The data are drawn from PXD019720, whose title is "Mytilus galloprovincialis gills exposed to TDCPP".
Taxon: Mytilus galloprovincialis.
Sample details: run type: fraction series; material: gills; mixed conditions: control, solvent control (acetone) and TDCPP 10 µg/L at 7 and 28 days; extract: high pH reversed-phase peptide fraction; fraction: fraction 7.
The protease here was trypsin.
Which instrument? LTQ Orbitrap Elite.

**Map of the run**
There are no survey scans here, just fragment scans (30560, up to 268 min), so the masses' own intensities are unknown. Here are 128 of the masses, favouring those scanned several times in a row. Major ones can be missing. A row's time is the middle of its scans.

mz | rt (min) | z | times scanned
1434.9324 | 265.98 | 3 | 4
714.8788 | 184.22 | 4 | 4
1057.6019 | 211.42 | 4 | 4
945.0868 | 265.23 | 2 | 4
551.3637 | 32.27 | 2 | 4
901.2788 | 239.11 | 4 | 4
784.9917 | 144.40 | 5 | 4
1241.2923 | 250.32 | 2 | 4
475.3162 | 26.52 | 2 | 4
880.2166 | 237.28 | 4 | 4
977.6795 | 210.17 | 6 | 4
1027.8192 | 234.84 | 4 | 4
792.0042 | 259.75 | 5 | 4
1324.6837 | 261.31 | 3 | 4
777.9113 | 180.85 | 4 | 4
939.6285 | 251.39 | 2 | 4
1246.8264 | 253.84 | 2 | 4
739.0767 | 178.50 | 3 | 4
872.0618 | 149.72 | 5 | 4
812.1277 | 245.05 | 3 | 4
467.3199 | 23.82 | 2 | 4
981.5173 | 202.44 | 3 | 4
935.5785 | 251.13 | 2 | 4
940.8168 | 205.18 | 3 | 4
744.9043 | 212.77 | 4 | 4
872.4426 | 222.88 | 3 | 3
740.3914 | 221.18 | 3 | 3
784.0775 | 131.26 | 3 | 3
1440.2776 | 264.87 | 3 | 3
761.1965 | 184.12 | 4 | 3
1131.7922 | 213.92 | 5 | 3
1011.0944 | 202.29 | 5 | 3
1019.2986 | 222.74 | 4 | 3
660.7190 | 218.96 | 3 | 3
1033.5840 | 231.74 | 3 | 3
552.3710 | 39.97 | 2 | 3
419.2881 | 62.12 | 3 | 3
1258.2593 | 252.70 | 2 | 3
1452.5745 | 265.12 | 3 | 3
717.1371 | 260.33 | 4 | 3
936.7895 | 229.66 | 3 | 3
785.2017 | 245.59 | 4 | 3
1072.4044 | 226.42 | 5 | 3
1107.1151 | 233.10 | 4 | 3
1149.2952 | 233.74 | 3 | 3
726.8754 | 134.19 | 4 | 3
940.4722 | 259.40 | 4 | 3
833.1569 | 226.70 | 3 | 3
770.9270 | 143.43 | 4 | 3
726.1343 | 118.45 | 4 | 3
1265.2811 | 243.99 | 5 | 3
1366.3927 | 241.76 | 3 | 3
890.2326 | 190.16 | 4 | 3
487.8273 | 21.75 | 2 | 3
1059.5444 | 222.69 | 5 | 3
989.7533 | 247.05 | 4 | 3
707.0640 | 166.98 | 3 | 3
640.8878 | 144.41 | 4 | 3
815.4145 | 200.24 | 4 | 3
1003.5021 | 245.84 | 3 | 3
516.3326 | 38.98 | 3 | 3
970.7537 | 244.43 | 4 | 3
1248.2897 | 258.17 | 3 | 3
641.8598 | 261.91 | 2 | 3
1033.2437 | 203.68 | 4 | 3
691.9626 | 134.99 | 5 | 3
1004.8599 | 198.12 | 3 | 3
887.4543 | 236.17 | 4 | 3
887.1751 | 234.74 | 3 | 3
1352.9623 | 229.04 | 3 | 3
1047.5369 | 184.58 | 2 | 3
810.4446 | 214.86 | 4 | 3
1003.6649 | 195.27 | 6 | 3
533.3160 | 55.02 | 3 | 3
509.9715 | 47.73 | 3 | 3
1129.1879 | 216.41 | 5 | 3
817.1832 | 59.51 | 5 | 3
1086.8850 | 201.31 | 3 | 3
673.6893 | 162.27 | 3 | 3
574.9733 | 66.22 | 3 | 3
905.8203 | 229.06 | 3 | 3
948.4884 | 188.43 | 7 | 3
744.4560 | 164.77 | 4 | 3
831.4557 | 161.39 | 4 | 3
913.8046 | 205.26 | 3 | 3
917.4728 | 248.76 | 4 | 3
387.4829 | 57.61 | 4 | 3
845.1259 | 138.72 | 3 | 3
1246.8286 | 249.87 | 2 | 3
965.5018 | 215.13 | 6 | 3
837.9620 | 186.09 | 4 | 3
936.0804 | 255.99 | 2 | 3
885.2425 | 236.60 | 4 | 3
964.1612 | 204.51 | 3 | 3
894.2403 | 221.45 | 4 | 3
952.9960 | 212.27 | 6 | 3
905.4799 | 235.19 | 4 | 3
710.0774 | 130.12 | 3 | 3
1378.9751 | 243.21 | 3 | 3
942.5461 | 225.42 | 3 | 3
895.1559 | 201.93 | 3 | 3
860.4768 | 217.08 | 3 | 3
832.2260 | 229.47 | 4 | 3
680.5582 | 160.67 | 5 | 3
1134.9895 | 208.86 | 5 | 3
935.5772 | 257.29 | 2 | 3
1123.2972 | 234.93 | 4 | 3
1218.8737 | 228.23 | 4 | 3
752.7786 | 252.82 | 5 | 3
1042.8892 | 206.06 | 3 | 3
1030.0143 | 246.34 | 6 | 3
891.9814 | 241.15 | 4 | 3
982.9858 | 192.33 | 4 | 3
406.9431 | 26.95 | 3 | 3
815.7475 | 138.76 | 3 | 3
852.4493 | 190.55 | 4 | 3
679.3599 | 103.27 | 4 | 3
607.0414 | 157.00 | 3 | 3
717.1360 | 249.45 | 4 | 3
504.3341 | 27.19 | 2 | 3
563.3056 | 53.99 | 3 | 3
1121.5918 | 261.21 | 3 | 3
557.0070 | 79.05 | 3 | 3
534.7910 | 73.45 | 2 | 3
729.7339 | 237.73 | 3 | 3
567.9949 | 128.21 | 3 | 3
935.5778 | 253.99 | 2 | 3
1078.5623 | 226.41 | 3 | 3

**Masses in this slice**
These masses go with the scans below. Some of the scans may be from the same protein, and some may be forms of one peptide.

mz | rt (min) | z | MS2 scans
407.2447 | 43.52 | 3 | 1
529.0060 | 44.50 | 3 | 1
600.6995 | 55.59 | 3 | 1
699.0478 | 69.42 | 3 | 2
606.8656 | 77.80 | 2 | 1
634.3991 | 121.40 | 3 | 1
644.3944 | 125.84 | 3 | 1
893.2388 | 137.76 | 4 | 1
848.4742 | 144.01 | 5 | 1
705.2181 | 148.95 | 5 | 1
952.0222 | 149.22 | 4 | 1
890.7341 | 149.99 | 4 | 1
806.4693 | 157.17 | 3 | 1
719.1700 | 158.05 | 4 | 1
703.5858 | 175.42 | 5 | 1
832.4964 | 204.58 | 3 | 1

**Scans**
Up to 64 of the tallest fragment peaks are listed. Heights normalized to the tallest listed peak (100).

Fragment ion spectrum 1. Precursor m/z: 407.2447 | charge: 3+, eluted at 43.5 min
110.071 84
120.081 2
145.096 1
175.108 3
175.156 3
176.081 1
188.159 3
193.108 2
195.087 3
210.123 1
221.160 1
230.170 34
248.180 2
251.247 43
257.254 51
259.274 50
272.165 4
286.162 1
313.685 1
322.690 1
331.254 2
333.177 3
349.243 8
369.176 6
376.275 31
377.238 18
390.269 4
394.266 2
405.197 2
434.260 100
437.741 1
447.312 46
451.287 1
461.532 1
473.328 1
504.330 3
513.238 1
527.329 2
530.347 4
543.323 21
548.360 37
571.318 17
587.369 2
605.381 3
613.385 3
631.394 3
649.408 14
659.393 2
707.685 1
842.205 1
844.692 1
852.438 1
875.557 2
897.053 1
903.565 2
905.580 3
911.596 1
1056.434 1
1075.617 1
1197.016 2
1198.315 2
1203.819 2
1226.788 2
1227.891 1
Match: (+229.16)-FGHTTAK(+229.16), 0.99
Ion assignments: imm(H) (110.071); imm(F) (120.081); int. GH (195.087); intact tag (230.170); b3 2+ (286.162); a1 (349.243); y1 (376.275); b1 (377.238); b2 (434.260); y2 (447.312); y3-H2O (530.347); a3 (543.323); y3 (548.360); b3 (571.318); y4-H2O (631.394); y4 (649.408)

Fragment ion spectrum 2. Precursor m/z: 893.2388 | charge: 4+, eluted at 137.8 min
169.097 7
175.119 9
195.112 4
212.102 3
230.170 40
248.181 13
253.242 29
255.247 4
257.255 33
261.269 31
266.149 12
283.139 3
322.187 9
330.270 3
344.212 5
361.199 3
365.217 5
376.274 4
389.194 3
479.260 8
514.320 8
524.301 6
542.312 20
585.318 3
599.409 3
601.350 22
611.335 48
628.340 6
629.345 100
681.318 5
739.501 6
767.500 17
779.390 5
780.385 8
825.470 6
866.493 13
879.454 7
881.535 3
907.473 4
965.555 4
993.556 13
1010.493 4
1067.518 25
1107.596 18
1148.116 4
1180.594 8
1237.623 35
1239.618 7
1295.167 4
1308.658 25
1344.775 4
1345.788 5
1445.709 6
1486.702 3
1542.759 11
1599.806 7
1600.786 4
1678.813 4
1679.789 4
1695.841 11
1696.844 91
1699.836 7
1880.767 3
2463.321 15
Match: (+229.16)-GGPTSPPAVNPALQK(+229.16)PGPHAGLGMVVTEEFR, 0.99
Ion assignments: int. PA (169.097); y1 (175.119); int. PP (195.112); int. NP (212.102); intact tag (230.170); int. PPA (266.149); int. NPA (283.139); y2 (322.187); b2 (344.212); int. PPAV (365.217); int. PGPH (389.194); int. PPAVN (479.260); a4 (514.320); b4-H2O (524.301); b4 (542.312); int. LQK(+229.16) (599.409); a5 (601.350); b5-H2O (611.335); b5 (629.345); y5 (681.318); int. PALQK(+229.16) (767.500); y6 (780.385); y7 (879.454); a9 (965.555); b9 (993.556); y8 (1010.493); y9 (1067.518); b10 (1107.596); y19 2+ (1148.116); y10 (1180.594); y11 (1237.623); y12 (1308.658); y13 (1445.709); y14 (1542.759); y15 (1599.806); y16-H2O (1678.813); y16 (1696.844); y21 (2463.321)

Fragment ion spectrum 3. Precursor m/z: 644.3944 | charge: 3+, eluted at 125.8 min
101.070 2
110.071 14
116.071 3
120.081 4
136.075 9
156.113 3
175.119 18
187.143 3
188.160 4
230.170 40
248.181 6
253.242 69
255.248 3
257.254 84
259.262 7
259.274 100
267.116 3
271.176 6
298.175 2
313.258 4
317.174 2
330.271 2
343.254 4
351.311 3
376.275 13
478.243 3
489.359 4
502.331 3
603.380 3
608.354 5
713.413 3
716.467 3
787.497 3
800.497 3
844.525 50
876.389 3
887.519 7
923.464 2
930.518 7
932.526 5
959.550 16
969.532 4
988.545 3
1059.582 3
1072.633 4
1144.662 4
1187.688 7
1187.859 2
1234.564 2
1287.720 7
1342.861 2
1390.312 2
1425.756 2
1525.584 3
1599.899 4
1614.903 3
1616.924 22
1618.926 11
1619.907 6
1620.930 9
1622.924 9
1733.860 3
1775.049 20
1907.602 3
Match: (+229.16)-GK(+229.16)TNIDGALTTIIR, 0.99
Ion assignments: y1 (175.119); intact tag (230.170); y2-NH3 (271.176); y4 (502.331); y5 (603.380); b8 2+ (608.354); y6 (716.467); y7 (787.497); y8 (844.525); y9 (959.550); y10 (1072.633); b7 (1144.662); y12 (1287.720)

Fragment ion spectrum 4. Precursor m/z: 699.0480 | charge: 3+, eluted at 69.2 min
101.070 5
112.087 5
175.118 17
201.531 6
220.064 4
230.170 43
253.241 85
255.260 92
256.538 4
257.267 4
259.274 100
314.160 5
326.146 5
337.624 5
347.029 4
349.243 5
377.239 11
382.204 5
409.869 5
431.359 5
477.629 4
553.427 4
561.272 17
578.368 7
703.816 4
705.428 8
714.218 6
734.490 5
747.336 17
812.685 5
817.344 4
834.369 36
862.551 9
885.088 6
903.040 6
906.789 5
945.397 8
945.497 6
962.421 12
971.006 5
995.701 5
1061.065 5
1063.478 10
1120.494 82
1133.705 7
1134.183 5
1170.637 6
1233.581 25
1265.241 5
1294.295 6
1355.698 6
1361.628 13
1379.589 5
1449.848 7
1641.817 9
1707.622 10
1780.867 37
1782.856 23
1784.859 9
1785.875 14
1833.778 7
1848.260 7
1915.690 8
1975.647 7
Match: (+229.16)-FK(+229.16)QIGTQSGESNQGR, 0.99
Ion assignments: imm(Q) (101.070); imm(R-NH3) (112.087); y1 (175.118); intact tag (230.170); a1 (349.243); b1 (377.239); y5 (561.272); b2 (734.490); y7 (747.336); y8-NH3 (817.344); y8 (834.369); b3 (862.551); y9-NH3 (945.397); y9 (962.421); y10 (1063.478); y11 (1120.494); b6 (1133.705); y12 (1233.581); y13 (1361.628)

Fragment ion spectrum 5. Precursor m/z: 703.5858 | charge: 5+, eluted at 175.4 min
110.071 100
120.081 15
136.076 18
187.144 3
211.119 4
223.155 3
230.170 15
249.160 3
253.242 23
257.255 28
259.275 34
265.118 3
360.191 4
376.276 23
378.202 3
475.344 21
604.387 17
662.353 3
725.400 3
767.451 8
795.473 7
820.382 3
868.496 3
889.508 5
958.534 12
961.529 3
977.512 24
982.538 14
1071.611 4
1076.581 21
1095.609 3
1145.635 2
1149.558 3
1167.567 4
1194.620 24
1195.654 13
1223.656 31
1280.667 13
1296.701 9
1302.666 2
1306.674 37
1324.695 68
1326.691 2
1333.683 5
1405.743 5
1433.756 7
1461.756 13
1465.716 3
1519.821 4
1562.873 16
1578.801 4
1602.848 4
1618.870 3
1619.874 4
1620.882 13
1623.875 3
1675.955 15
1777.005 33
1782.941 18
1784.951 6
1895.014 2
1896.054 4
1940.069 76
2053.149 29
Match: no peptide assigned

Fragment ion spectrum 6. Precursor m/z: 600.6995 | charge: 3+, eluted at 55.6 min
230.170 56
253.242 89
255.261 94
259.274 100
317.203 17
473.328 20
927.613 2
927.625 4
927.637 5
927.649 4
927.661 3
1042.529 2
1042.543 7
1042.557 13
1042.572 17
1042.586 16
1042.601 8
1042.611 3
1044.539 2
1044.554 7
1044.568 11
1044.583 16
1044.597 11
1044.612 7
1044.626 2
Match: (+229.16)-SPSPSSTPK(+229.16)PK(+229.16), 0.90
Ion assignments: intact tag (230.170); b1 (317.203); y2 (473.328); y4 (927.637)

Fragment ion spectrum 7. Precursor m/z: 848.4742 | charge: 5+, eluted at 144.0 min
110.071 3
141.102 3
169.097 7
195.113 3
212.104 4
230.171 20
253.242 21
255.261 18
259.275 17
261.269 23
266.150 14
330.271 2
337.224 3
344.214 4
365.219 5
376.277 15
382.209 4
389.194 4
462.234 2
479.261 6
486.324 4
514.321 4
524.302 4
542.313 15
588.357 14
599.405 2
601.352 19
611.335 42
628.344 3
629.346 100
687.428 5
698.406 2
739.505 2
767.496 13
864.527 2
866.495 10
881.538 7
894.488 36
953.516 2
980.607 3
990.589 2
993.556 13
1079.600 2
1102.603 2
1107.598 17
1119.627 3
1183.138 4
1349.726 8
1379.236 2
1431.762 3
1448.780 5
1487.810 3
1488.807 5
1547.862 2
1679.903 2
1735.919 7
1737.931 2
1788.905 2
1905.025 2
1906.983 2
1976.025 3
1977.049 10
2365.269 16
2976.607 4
Compared with scan 2, this peptide measures about 668.41 Da heavier. The peaks in common include scan 2's b2, b4, b5, b9 and b10. Moved by the same mass: that scan's y2 to 990.589 (y6 here), y5 to 1349.726 (y9 here), y6 to 1448.780 (y10 here), y7 to 1547.862 (y11 here), y9 to 1735.919 (y13 here).
Match: (+229.16)-GGPTSPPAVNPALQK(+229.16)PGPHAGLGMVVTEEFRVPDK(+229.16), 0.99
Ion assignments: imm(H) (110.071); int. PA-CO (141.102); int. PA (169.097); int. PP (195.113); int. NP (212.104); intact tag (230.171); int. PPA (266.150); b2 (344.214); int. PPAV (365.219); y1 (376.277); int. PAVN (382.209); int. PGPH (389.194); int. PPAVN (479.261); int. QK(+229.16) (486.324); a4 (514.321); b4-H2O (524.302); b4 (542.313); y3 (588.357); int. LQK(+229.16) (599.405); a5 (601.352); b5-H2O (611.335); b5 (629.346); y4 (687.428); int. PALQK(+229.16) (767.496); a8 (866.495); b8 (894.488); y15 2+ (953.516); y6 (990.589); b9 (993.556); a10 (1079.600); y7-NH3 (1102.603); b10 (1107.598); y7 (1119.627); y20 2+ (1183.138); y9 (1349.726); y10-NH3 (1431.762); y10 (1448.780); y11 (1547.862); y13 (1735.919); y16 (1977.049); y20 (2365.269)

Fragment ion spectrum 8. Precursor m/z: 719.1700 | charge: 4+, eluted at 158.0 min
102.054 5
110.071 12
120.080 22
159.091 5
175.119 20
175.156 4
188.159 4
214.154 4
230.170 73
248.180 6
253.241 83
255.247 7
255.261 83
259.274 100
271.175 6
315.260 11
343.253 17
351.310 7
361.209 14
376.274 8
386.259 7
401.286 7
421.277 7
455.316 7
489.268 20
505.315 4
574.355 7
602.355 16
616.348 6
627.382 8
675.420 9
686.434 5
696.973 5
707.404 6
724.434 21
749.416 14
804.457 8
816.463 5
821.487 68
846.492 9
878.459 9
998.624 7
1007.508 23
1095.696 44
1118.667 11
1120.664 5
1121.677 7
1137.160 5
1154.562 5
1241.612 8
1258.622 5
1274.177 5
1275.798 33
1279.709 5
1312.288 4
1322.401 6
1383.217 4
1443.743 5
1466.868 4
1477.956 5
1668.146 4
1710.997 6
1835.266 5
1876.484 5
Match: (+229.16)-MQLFEEFSK(+229.16)PK(+229.16)PPPEIIR, 0.99
Ion assignments: imm(E) (102.054); imm(F) (120.080); y1 (175.119); intact tag (230.170); y2-NH3 (271.175); b1 (361.209); y3 (401.286); b2 (489.268); a3 (574.355); b3 (602.355); y5 (627.382); y6-NH3 (707.404); y6 (724.434); b4 (749.416); y7-NH3 (804.457); y7 (821.487); b5 (878.459); b6 (1007.508); b7 (1154.562); b8 (1241.612); y9 (1275.798)

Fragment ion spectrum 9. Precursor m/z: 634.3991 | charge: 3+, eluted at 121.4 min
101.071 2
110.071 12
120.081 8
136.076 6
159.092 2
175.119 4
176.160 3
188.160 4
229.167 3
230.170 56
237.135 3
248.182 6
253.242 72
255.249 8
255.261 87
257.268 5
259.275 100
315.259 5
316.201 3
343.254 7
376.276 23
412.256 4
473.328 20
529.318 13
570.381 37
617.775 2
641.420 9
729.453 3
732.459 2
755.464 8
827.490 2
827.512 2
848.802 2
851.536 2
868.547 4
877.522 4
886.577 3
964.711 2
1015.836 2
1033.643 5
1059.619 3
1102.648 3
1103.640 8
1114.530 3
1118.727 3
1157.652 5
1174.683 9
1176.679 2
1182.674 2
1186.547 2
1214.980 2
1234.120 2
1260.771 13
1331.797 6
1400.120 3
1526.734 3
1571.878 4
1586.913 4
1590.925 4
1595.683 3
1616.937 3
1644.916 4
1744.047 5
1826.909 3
Match: (+229.16)-LADK(+229.16)FINAPPK(+229.16), 0.99
Ion assignments: imm(F) (120.081); intact tag (230.170); a1 (315.259); b1 (343.254); y1 (376.276); y2 (473.328); b3 (529.318); y3 (570.381); y4 (641.420); int. K(+229.16)FIN (732.459); y5 (755.464); y6 (868.547); b4 (886.577); b5 (1033.643); b7 (1260.771); b8 (1331.797)

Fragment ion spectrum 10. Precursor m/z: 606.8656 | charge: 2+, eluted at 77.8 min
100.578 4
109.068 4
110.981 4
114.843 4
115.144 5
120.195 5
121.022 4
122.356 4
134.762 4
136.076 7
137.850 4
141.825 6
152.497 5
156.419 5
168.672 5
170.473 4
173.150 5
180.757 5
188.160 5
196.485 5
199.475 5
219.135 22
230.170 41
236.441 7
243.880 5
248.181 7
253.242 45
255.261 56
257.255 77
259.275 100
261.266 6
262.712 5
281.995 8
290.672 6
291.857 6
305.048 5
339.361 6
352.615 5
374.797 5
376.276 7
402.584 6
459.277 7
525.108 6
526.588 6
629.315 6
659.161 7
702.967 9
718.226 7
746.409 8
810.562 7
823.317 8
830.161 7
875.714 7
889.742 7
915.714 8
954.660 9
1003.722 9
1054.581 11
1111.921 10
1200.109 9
Match: not identified

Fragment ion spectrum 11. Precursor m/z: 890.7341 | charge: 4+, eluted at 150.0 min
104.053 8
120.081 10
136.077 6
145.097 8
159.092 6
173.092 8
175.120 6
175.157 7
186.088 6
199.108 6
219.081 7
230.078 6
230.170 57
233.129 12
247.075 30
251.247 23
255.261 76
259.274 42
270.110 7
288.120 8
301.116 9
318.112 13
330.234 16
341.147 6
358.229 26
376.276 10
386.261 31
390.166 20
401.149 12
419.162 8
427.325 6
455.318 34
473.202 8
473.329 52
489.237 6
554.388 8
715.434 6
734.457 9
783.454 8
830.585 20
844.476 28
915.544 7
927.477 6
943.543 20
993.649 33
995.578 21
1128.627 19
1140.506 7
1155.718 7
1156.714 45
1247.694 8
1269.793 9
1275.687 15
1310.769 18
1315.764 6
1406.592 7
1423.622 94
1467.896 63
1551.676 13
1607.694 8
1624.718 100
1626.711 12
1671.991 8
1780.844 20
Match: MDATANDVPK(+229.16)PYEVQGFPTIYYK(+229.16)PK(+229.16), 0.90
Ion assignments: imm(M) (104.053); imm(F) (120.081); imm(Y) (136.077); a2 (219.081); intact tag (230.170); b2 (247.075); int. DAT-H2O (270.110); int. DAT (288.120); int. AND (301.116); b3 (318.112); y1 (376.276); int. PYE (390.166); b4-H2O (401.149); b4 (419.162); y2-H2O (455.318); y2 (473.329); int. PYEV (489.237); int. VPK(+229.16) (554.388); int. PK(+229.16)PY (715.434); y8 2+ (734.457); y3 (830.585); int. PK(+229.16)PYE (844.476); int. PK(+229.16)PYEV (943.543); y4 (993.649); int. PTIYYK(+229.16) (995.578); y5 (1156.714); y6 (1269.793); y8 (1467.896); y10 (1671.991)

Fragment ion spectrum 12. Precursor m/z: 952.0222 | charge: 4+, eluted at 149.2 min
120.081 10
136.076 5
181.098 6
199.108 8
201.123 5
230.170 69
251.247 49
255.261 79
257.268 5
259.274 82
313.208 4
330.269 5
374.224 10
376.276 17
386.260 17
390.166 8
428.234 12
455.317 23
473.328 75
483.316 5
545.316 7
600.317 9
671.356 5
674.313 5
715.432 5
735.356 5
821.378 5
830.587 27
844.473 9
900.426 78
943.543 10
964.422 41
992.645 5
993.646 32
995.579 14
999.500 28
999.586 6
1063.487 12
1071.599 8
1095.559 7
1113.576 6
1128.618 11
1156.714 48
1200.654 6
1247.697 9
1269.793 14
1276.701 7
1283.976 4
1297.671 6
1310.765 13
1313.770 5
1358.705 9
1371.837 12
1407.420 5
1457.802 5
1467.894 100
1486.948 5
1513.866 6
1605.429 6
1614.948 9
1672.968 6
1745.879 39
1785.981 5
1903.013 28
Relative to scan 11, this peptide measures about 245.15 Da heavier. The peaks in common include scan 11's y1, y2, y3, y4, y5, y6 and y8.
Match: (+229.16)-M(+15.99)DATANDVPK(+229.16)PYEVQGFPTIYYK(+229.16)PK(+229.16), 0.90
Ion assignments: imm(F) (120.081); imm(Y) (136.076); intact tag (230.170); y1 (376.276); int. PYE (390.166); b2-CH4SO (428.234); y2-H2O (455.317); y2 (473.328); b4-CH4SO (600.317); b5-CH4SO (671.356); int. PYEVQG (674.313); int. PK(+229.16)PY (715.432); b5 (735.356); y3 (830.587); int. PK(+229.16)PYE (844.473); b7-CH4SO (900.426); int. PK(+229.16)PYEV (943.543); b7 (964.422); y4 (993.646); int. PTIYYK(+229.16) (995.579); b8 (1063.487); y5 (1156.714); y6 (1269.793); y8 (1467.894); y9 (1614.948)

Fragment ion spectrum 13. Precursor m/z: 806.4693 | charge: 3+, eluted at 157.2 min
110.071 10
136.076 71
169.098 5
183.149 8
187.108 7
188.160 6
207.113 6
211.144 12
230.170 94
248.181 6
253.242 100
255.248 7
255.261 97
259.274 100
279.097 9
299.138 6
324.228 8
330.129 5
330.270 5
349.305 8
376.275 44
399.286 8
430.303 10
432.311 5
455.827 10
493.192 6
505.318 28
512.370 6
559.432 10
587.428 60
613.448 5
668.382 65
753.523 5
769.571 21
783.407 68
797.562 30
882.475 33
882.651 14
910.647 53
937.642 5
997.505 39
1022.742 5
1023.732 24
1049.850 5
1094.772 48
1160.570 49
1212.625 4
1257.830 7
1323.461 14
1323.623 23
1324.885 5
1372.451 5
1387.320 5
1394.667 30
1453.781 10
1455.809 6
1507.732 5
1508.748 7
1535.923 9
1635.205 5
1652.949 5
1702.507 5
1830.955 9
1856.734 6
Match: (+229.16)-K(+229.16)PLIIAYYDVDYEK(+229.16), 0.99
Ion assignments: imm(Y) (136.076); int. PL-CO (183.149); int. PL (211.144); intact tag (230.170); int. YD (279.097); int. PLI (324.228); int. DVD (330.129); y1 (376.275); b3 2+ (399.286); b4 2+ (455.827); int. YDVD (493.192); y2 (505.318); b5 2+ (512.370); a1 (559.432); b1 (587.428); y3 (668.382); a3 (769.571); y4 (783.407); b3 (797.562); y5 (882.475); a4 (882.651); b4 (910.647); y6 (997.505); b5 (1023.732); b6 (1094.772); y7 (1160.570); b7 (1257.830); y8 (1323.623); y9 (1394.667); b9 (1535.923); y13 (1830.955)

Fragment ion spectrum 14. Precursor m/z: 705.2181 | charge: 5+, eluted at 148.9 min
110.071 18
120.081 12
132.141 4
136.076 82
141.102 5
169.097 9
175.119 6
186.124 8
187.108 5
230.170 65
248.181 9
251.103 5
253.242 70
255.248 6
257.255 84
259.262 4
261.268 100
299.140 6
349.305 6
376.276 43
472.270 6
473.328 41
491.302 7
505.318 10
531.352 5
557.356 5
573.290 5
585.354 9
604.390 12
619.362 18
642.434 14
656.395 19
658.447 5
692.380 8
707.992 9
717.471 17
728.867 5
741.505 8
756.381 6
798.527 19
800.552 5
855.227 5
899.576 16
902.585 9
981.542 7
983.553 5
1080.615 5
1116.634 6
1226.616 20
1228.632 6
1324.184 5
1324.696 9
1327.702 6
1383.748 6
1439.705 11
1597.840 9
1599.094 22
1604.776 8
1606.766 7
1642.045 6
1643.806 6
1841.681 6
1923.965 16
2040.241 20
Match: (+229.16)-FK(+229.16)K(+229.16)PLIIAYYDVDYEK(+229.16)NEK(+229.16), 0.90
Ion assignments: imm(F) (120.081); imm(Y) (136.076); intact tag (230.170); y1 (376.276); y2 (505.318); y3 (619.362); y7 2+ (692.380); b6 2+ (707.992); b2-NH3 (717.471); y7 (1383.748); y9 (1597.840); b8 (1599.094); y11 (1923.965); b11 (2040.241)

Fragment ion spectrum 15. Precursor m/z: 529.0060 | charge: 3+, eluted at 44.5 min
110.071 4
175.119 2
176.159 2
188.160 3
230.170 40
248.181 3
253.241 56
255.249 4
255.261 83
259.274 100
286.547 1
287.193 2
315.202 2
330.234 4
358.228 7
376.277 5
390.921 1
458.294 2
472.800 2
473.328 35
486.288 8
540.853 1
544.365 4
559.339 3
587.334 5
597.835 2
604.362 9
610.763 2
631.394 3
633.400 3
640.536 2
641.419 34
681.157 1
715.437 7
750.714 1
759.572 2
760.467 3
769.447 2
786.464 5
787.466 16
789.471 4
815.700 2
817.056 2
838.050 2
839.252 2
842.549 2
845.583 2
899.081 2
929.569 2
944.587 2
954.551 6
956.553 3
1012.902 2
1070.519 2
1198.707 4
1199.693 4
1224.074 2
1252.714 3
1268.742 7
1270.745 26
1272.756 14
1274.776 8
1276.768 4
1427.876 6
Match: (+229.16)-GAQTK(+229.16)PAPK(+229.16), 0.99
Ion assignments: intact tag (230.170); b1 (287.193); a2 (330.234); b2 (358.228); y1 (376.277); a3 (458.294); b5 2+ (472.800); y2 (473.328); b3 (486.288); y3 (544.365); a4 (559.339); b4 (587.334); y4 (641.419); b5 (944.587)

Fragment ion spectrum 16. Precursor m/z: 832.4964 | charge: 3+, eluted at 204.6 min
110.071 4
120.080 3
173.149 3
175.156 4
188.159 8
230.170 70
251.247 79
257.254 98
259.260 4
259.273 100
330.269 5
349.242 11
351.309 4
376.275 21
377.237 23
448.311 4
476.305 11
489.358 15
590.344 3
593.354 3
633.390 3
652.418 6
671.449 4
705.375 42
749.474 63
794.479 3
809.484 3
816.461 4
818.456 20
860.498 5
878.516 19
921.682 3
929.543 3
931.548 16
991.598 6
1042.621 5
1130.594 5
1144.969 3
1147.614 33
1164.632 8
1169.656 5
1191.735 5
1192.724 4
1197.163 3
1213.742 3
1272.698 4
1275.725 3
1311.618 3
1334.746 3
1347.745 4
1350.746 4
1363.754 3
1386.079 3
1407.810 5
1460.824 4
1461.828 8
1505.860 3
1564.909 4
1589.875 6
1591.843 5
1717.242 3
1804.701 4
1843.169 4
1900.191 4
Match: (+229.16)-FVNDLLTDK(+229.16)LEPYLK(+229.16), 0.99
Ion assignments: imm(F) (120.080); intact tag (230.170); a1 (349.242); y1 (376.275); b1 (377.237); a2 (448.311); b2 (476.305); y2 (489.358); b3 (590.344); y3 (652.418); b4 (705.375); y4 (749.474); b10 2+ (809.484); b5 (818.456); y5-H2O (860.498); y5 (878.516); b6 (931.548); y6 (991.598); b8-NH3 (1130.594); b8 (1147.614)

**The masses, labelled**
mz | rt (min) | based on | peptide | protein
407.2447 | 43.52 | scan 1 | (+229.16)-FGHTTAK(+229.16) | Protein disulfide-isomerase (A0A8B6G1S8)
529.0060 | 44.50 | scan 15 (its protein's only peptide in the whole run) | (+229.16)-GAQTK(+229.16)PAPK(+229.16) | PDZ domain-containing protein (A0A8B6H060) (rests on one peptide)
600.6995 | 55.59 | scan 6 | (+229.16)-SPSPSSTPK(+229.16)PK(+229.16) | LIM zinc-binding domain-containing protein (A0A8B6GV25)
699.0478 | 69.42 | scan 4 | (+229.16)-FK(+229.16)QIGTQSGESNQGR | LIM zinc-binding domain-containing protein (A0A8B6GV25)
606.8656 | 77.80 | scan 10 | unknown | -
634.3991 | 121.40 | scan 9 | (+229.16)-LADK(+229.16)FINAPPK(+229.16) | Troponin T, fast skeletal muscle (A0A8B6H9B9)
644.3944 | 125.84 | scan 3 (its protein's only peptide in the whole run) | (+229.16)-GK(+229.16)TNIDGALTTIIR | Nuclear pore complex protein Nup210 (A0A8B6F7I0) (rests on one peptide)
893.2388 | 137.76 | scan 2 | (+229.16)-GGPTSPPAVNPALQK(+229.16)PGPHAGLGMVVTEEFR | Far upstream element-binding protein (A0A8B6FWW3)
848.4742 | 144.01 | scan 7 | (+229.16)-GGPTSPPAVNPALQK(+229.16)PGPHAGLGMVVTEEFRVPDK(+229.16) | Far upstream element-binding protein (A0A8B6FWW3)
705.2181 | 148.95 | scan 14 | (+229.16)-FK(+229.16)K(+229.16)PLIIAYYDVDYEK(+229.16)NEK(+229.16) | Protein disulfide-isomerase (A0A8B6G1S8)
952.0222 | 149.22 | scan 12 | (+229.16)-M(+15.99)DATANDVPK(+229.16)PYEVQGFPTIYYK(+229.16)PK(+229.16) | Protein disulfide-isomerase (A0A8B6G1S8)
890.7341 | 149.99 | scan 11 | MDATANDVPK(+229.16)PYEVQGFPTIYYK(+229.16)PK(+229.16) | Protein disulfide-isomerase (A0A8B6G1S8)
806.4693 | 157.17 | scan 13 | (+229.16)-K(+229.16)PLIIAYYDVDYEK(+229.16) | Protein disulfide-isomerase (A0A8B6G1S8)
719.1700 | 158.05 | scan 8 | (+229.16)-MQLFEEFSK(+229.16)PK(+229.16)PPPEIIR | Troponin T, fast skeletal muscle (A0A8B6H9B9)
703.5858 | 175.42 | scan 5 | unknown | -
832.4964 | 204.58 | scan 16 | (+229.16)-FVNDLLTDK(+229.16)LEPYLK(+229.16) | Protein disulfide-isomerase (A0A8B6G1S8)

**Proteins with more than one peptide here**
- Scans 1, 11, 12, 13, 14 and 16: 5 peptides of Protein disulfide-isomerase (MGAL_10B041861, A0A8B6G1S8). These scans cover residues 176-182, 245-263, 338-352 and 420-444 of its 492 residues.
- Scans 2 and 7: 2 peptides of Far upstream element-binding protein (MGAL_10B027877, A0A8B6FWW3). These scans cover residues 88-122 of its 727 residues.
- Scans 4 and 6: 2 peptides of LIM zinc-binding domain-containing protein (MGAL_10B005440, A0A8B6GV25). These scans cover residues 191-205 and 325-335 of its 700 residues.
- Scans 8 and 9: 2 peptides of Troponin T, fast skeletal muscle (MGAL_10B040486, A0A8B6H9B9). These scans cover residues 252-262 and 282-299 of its 319 residues.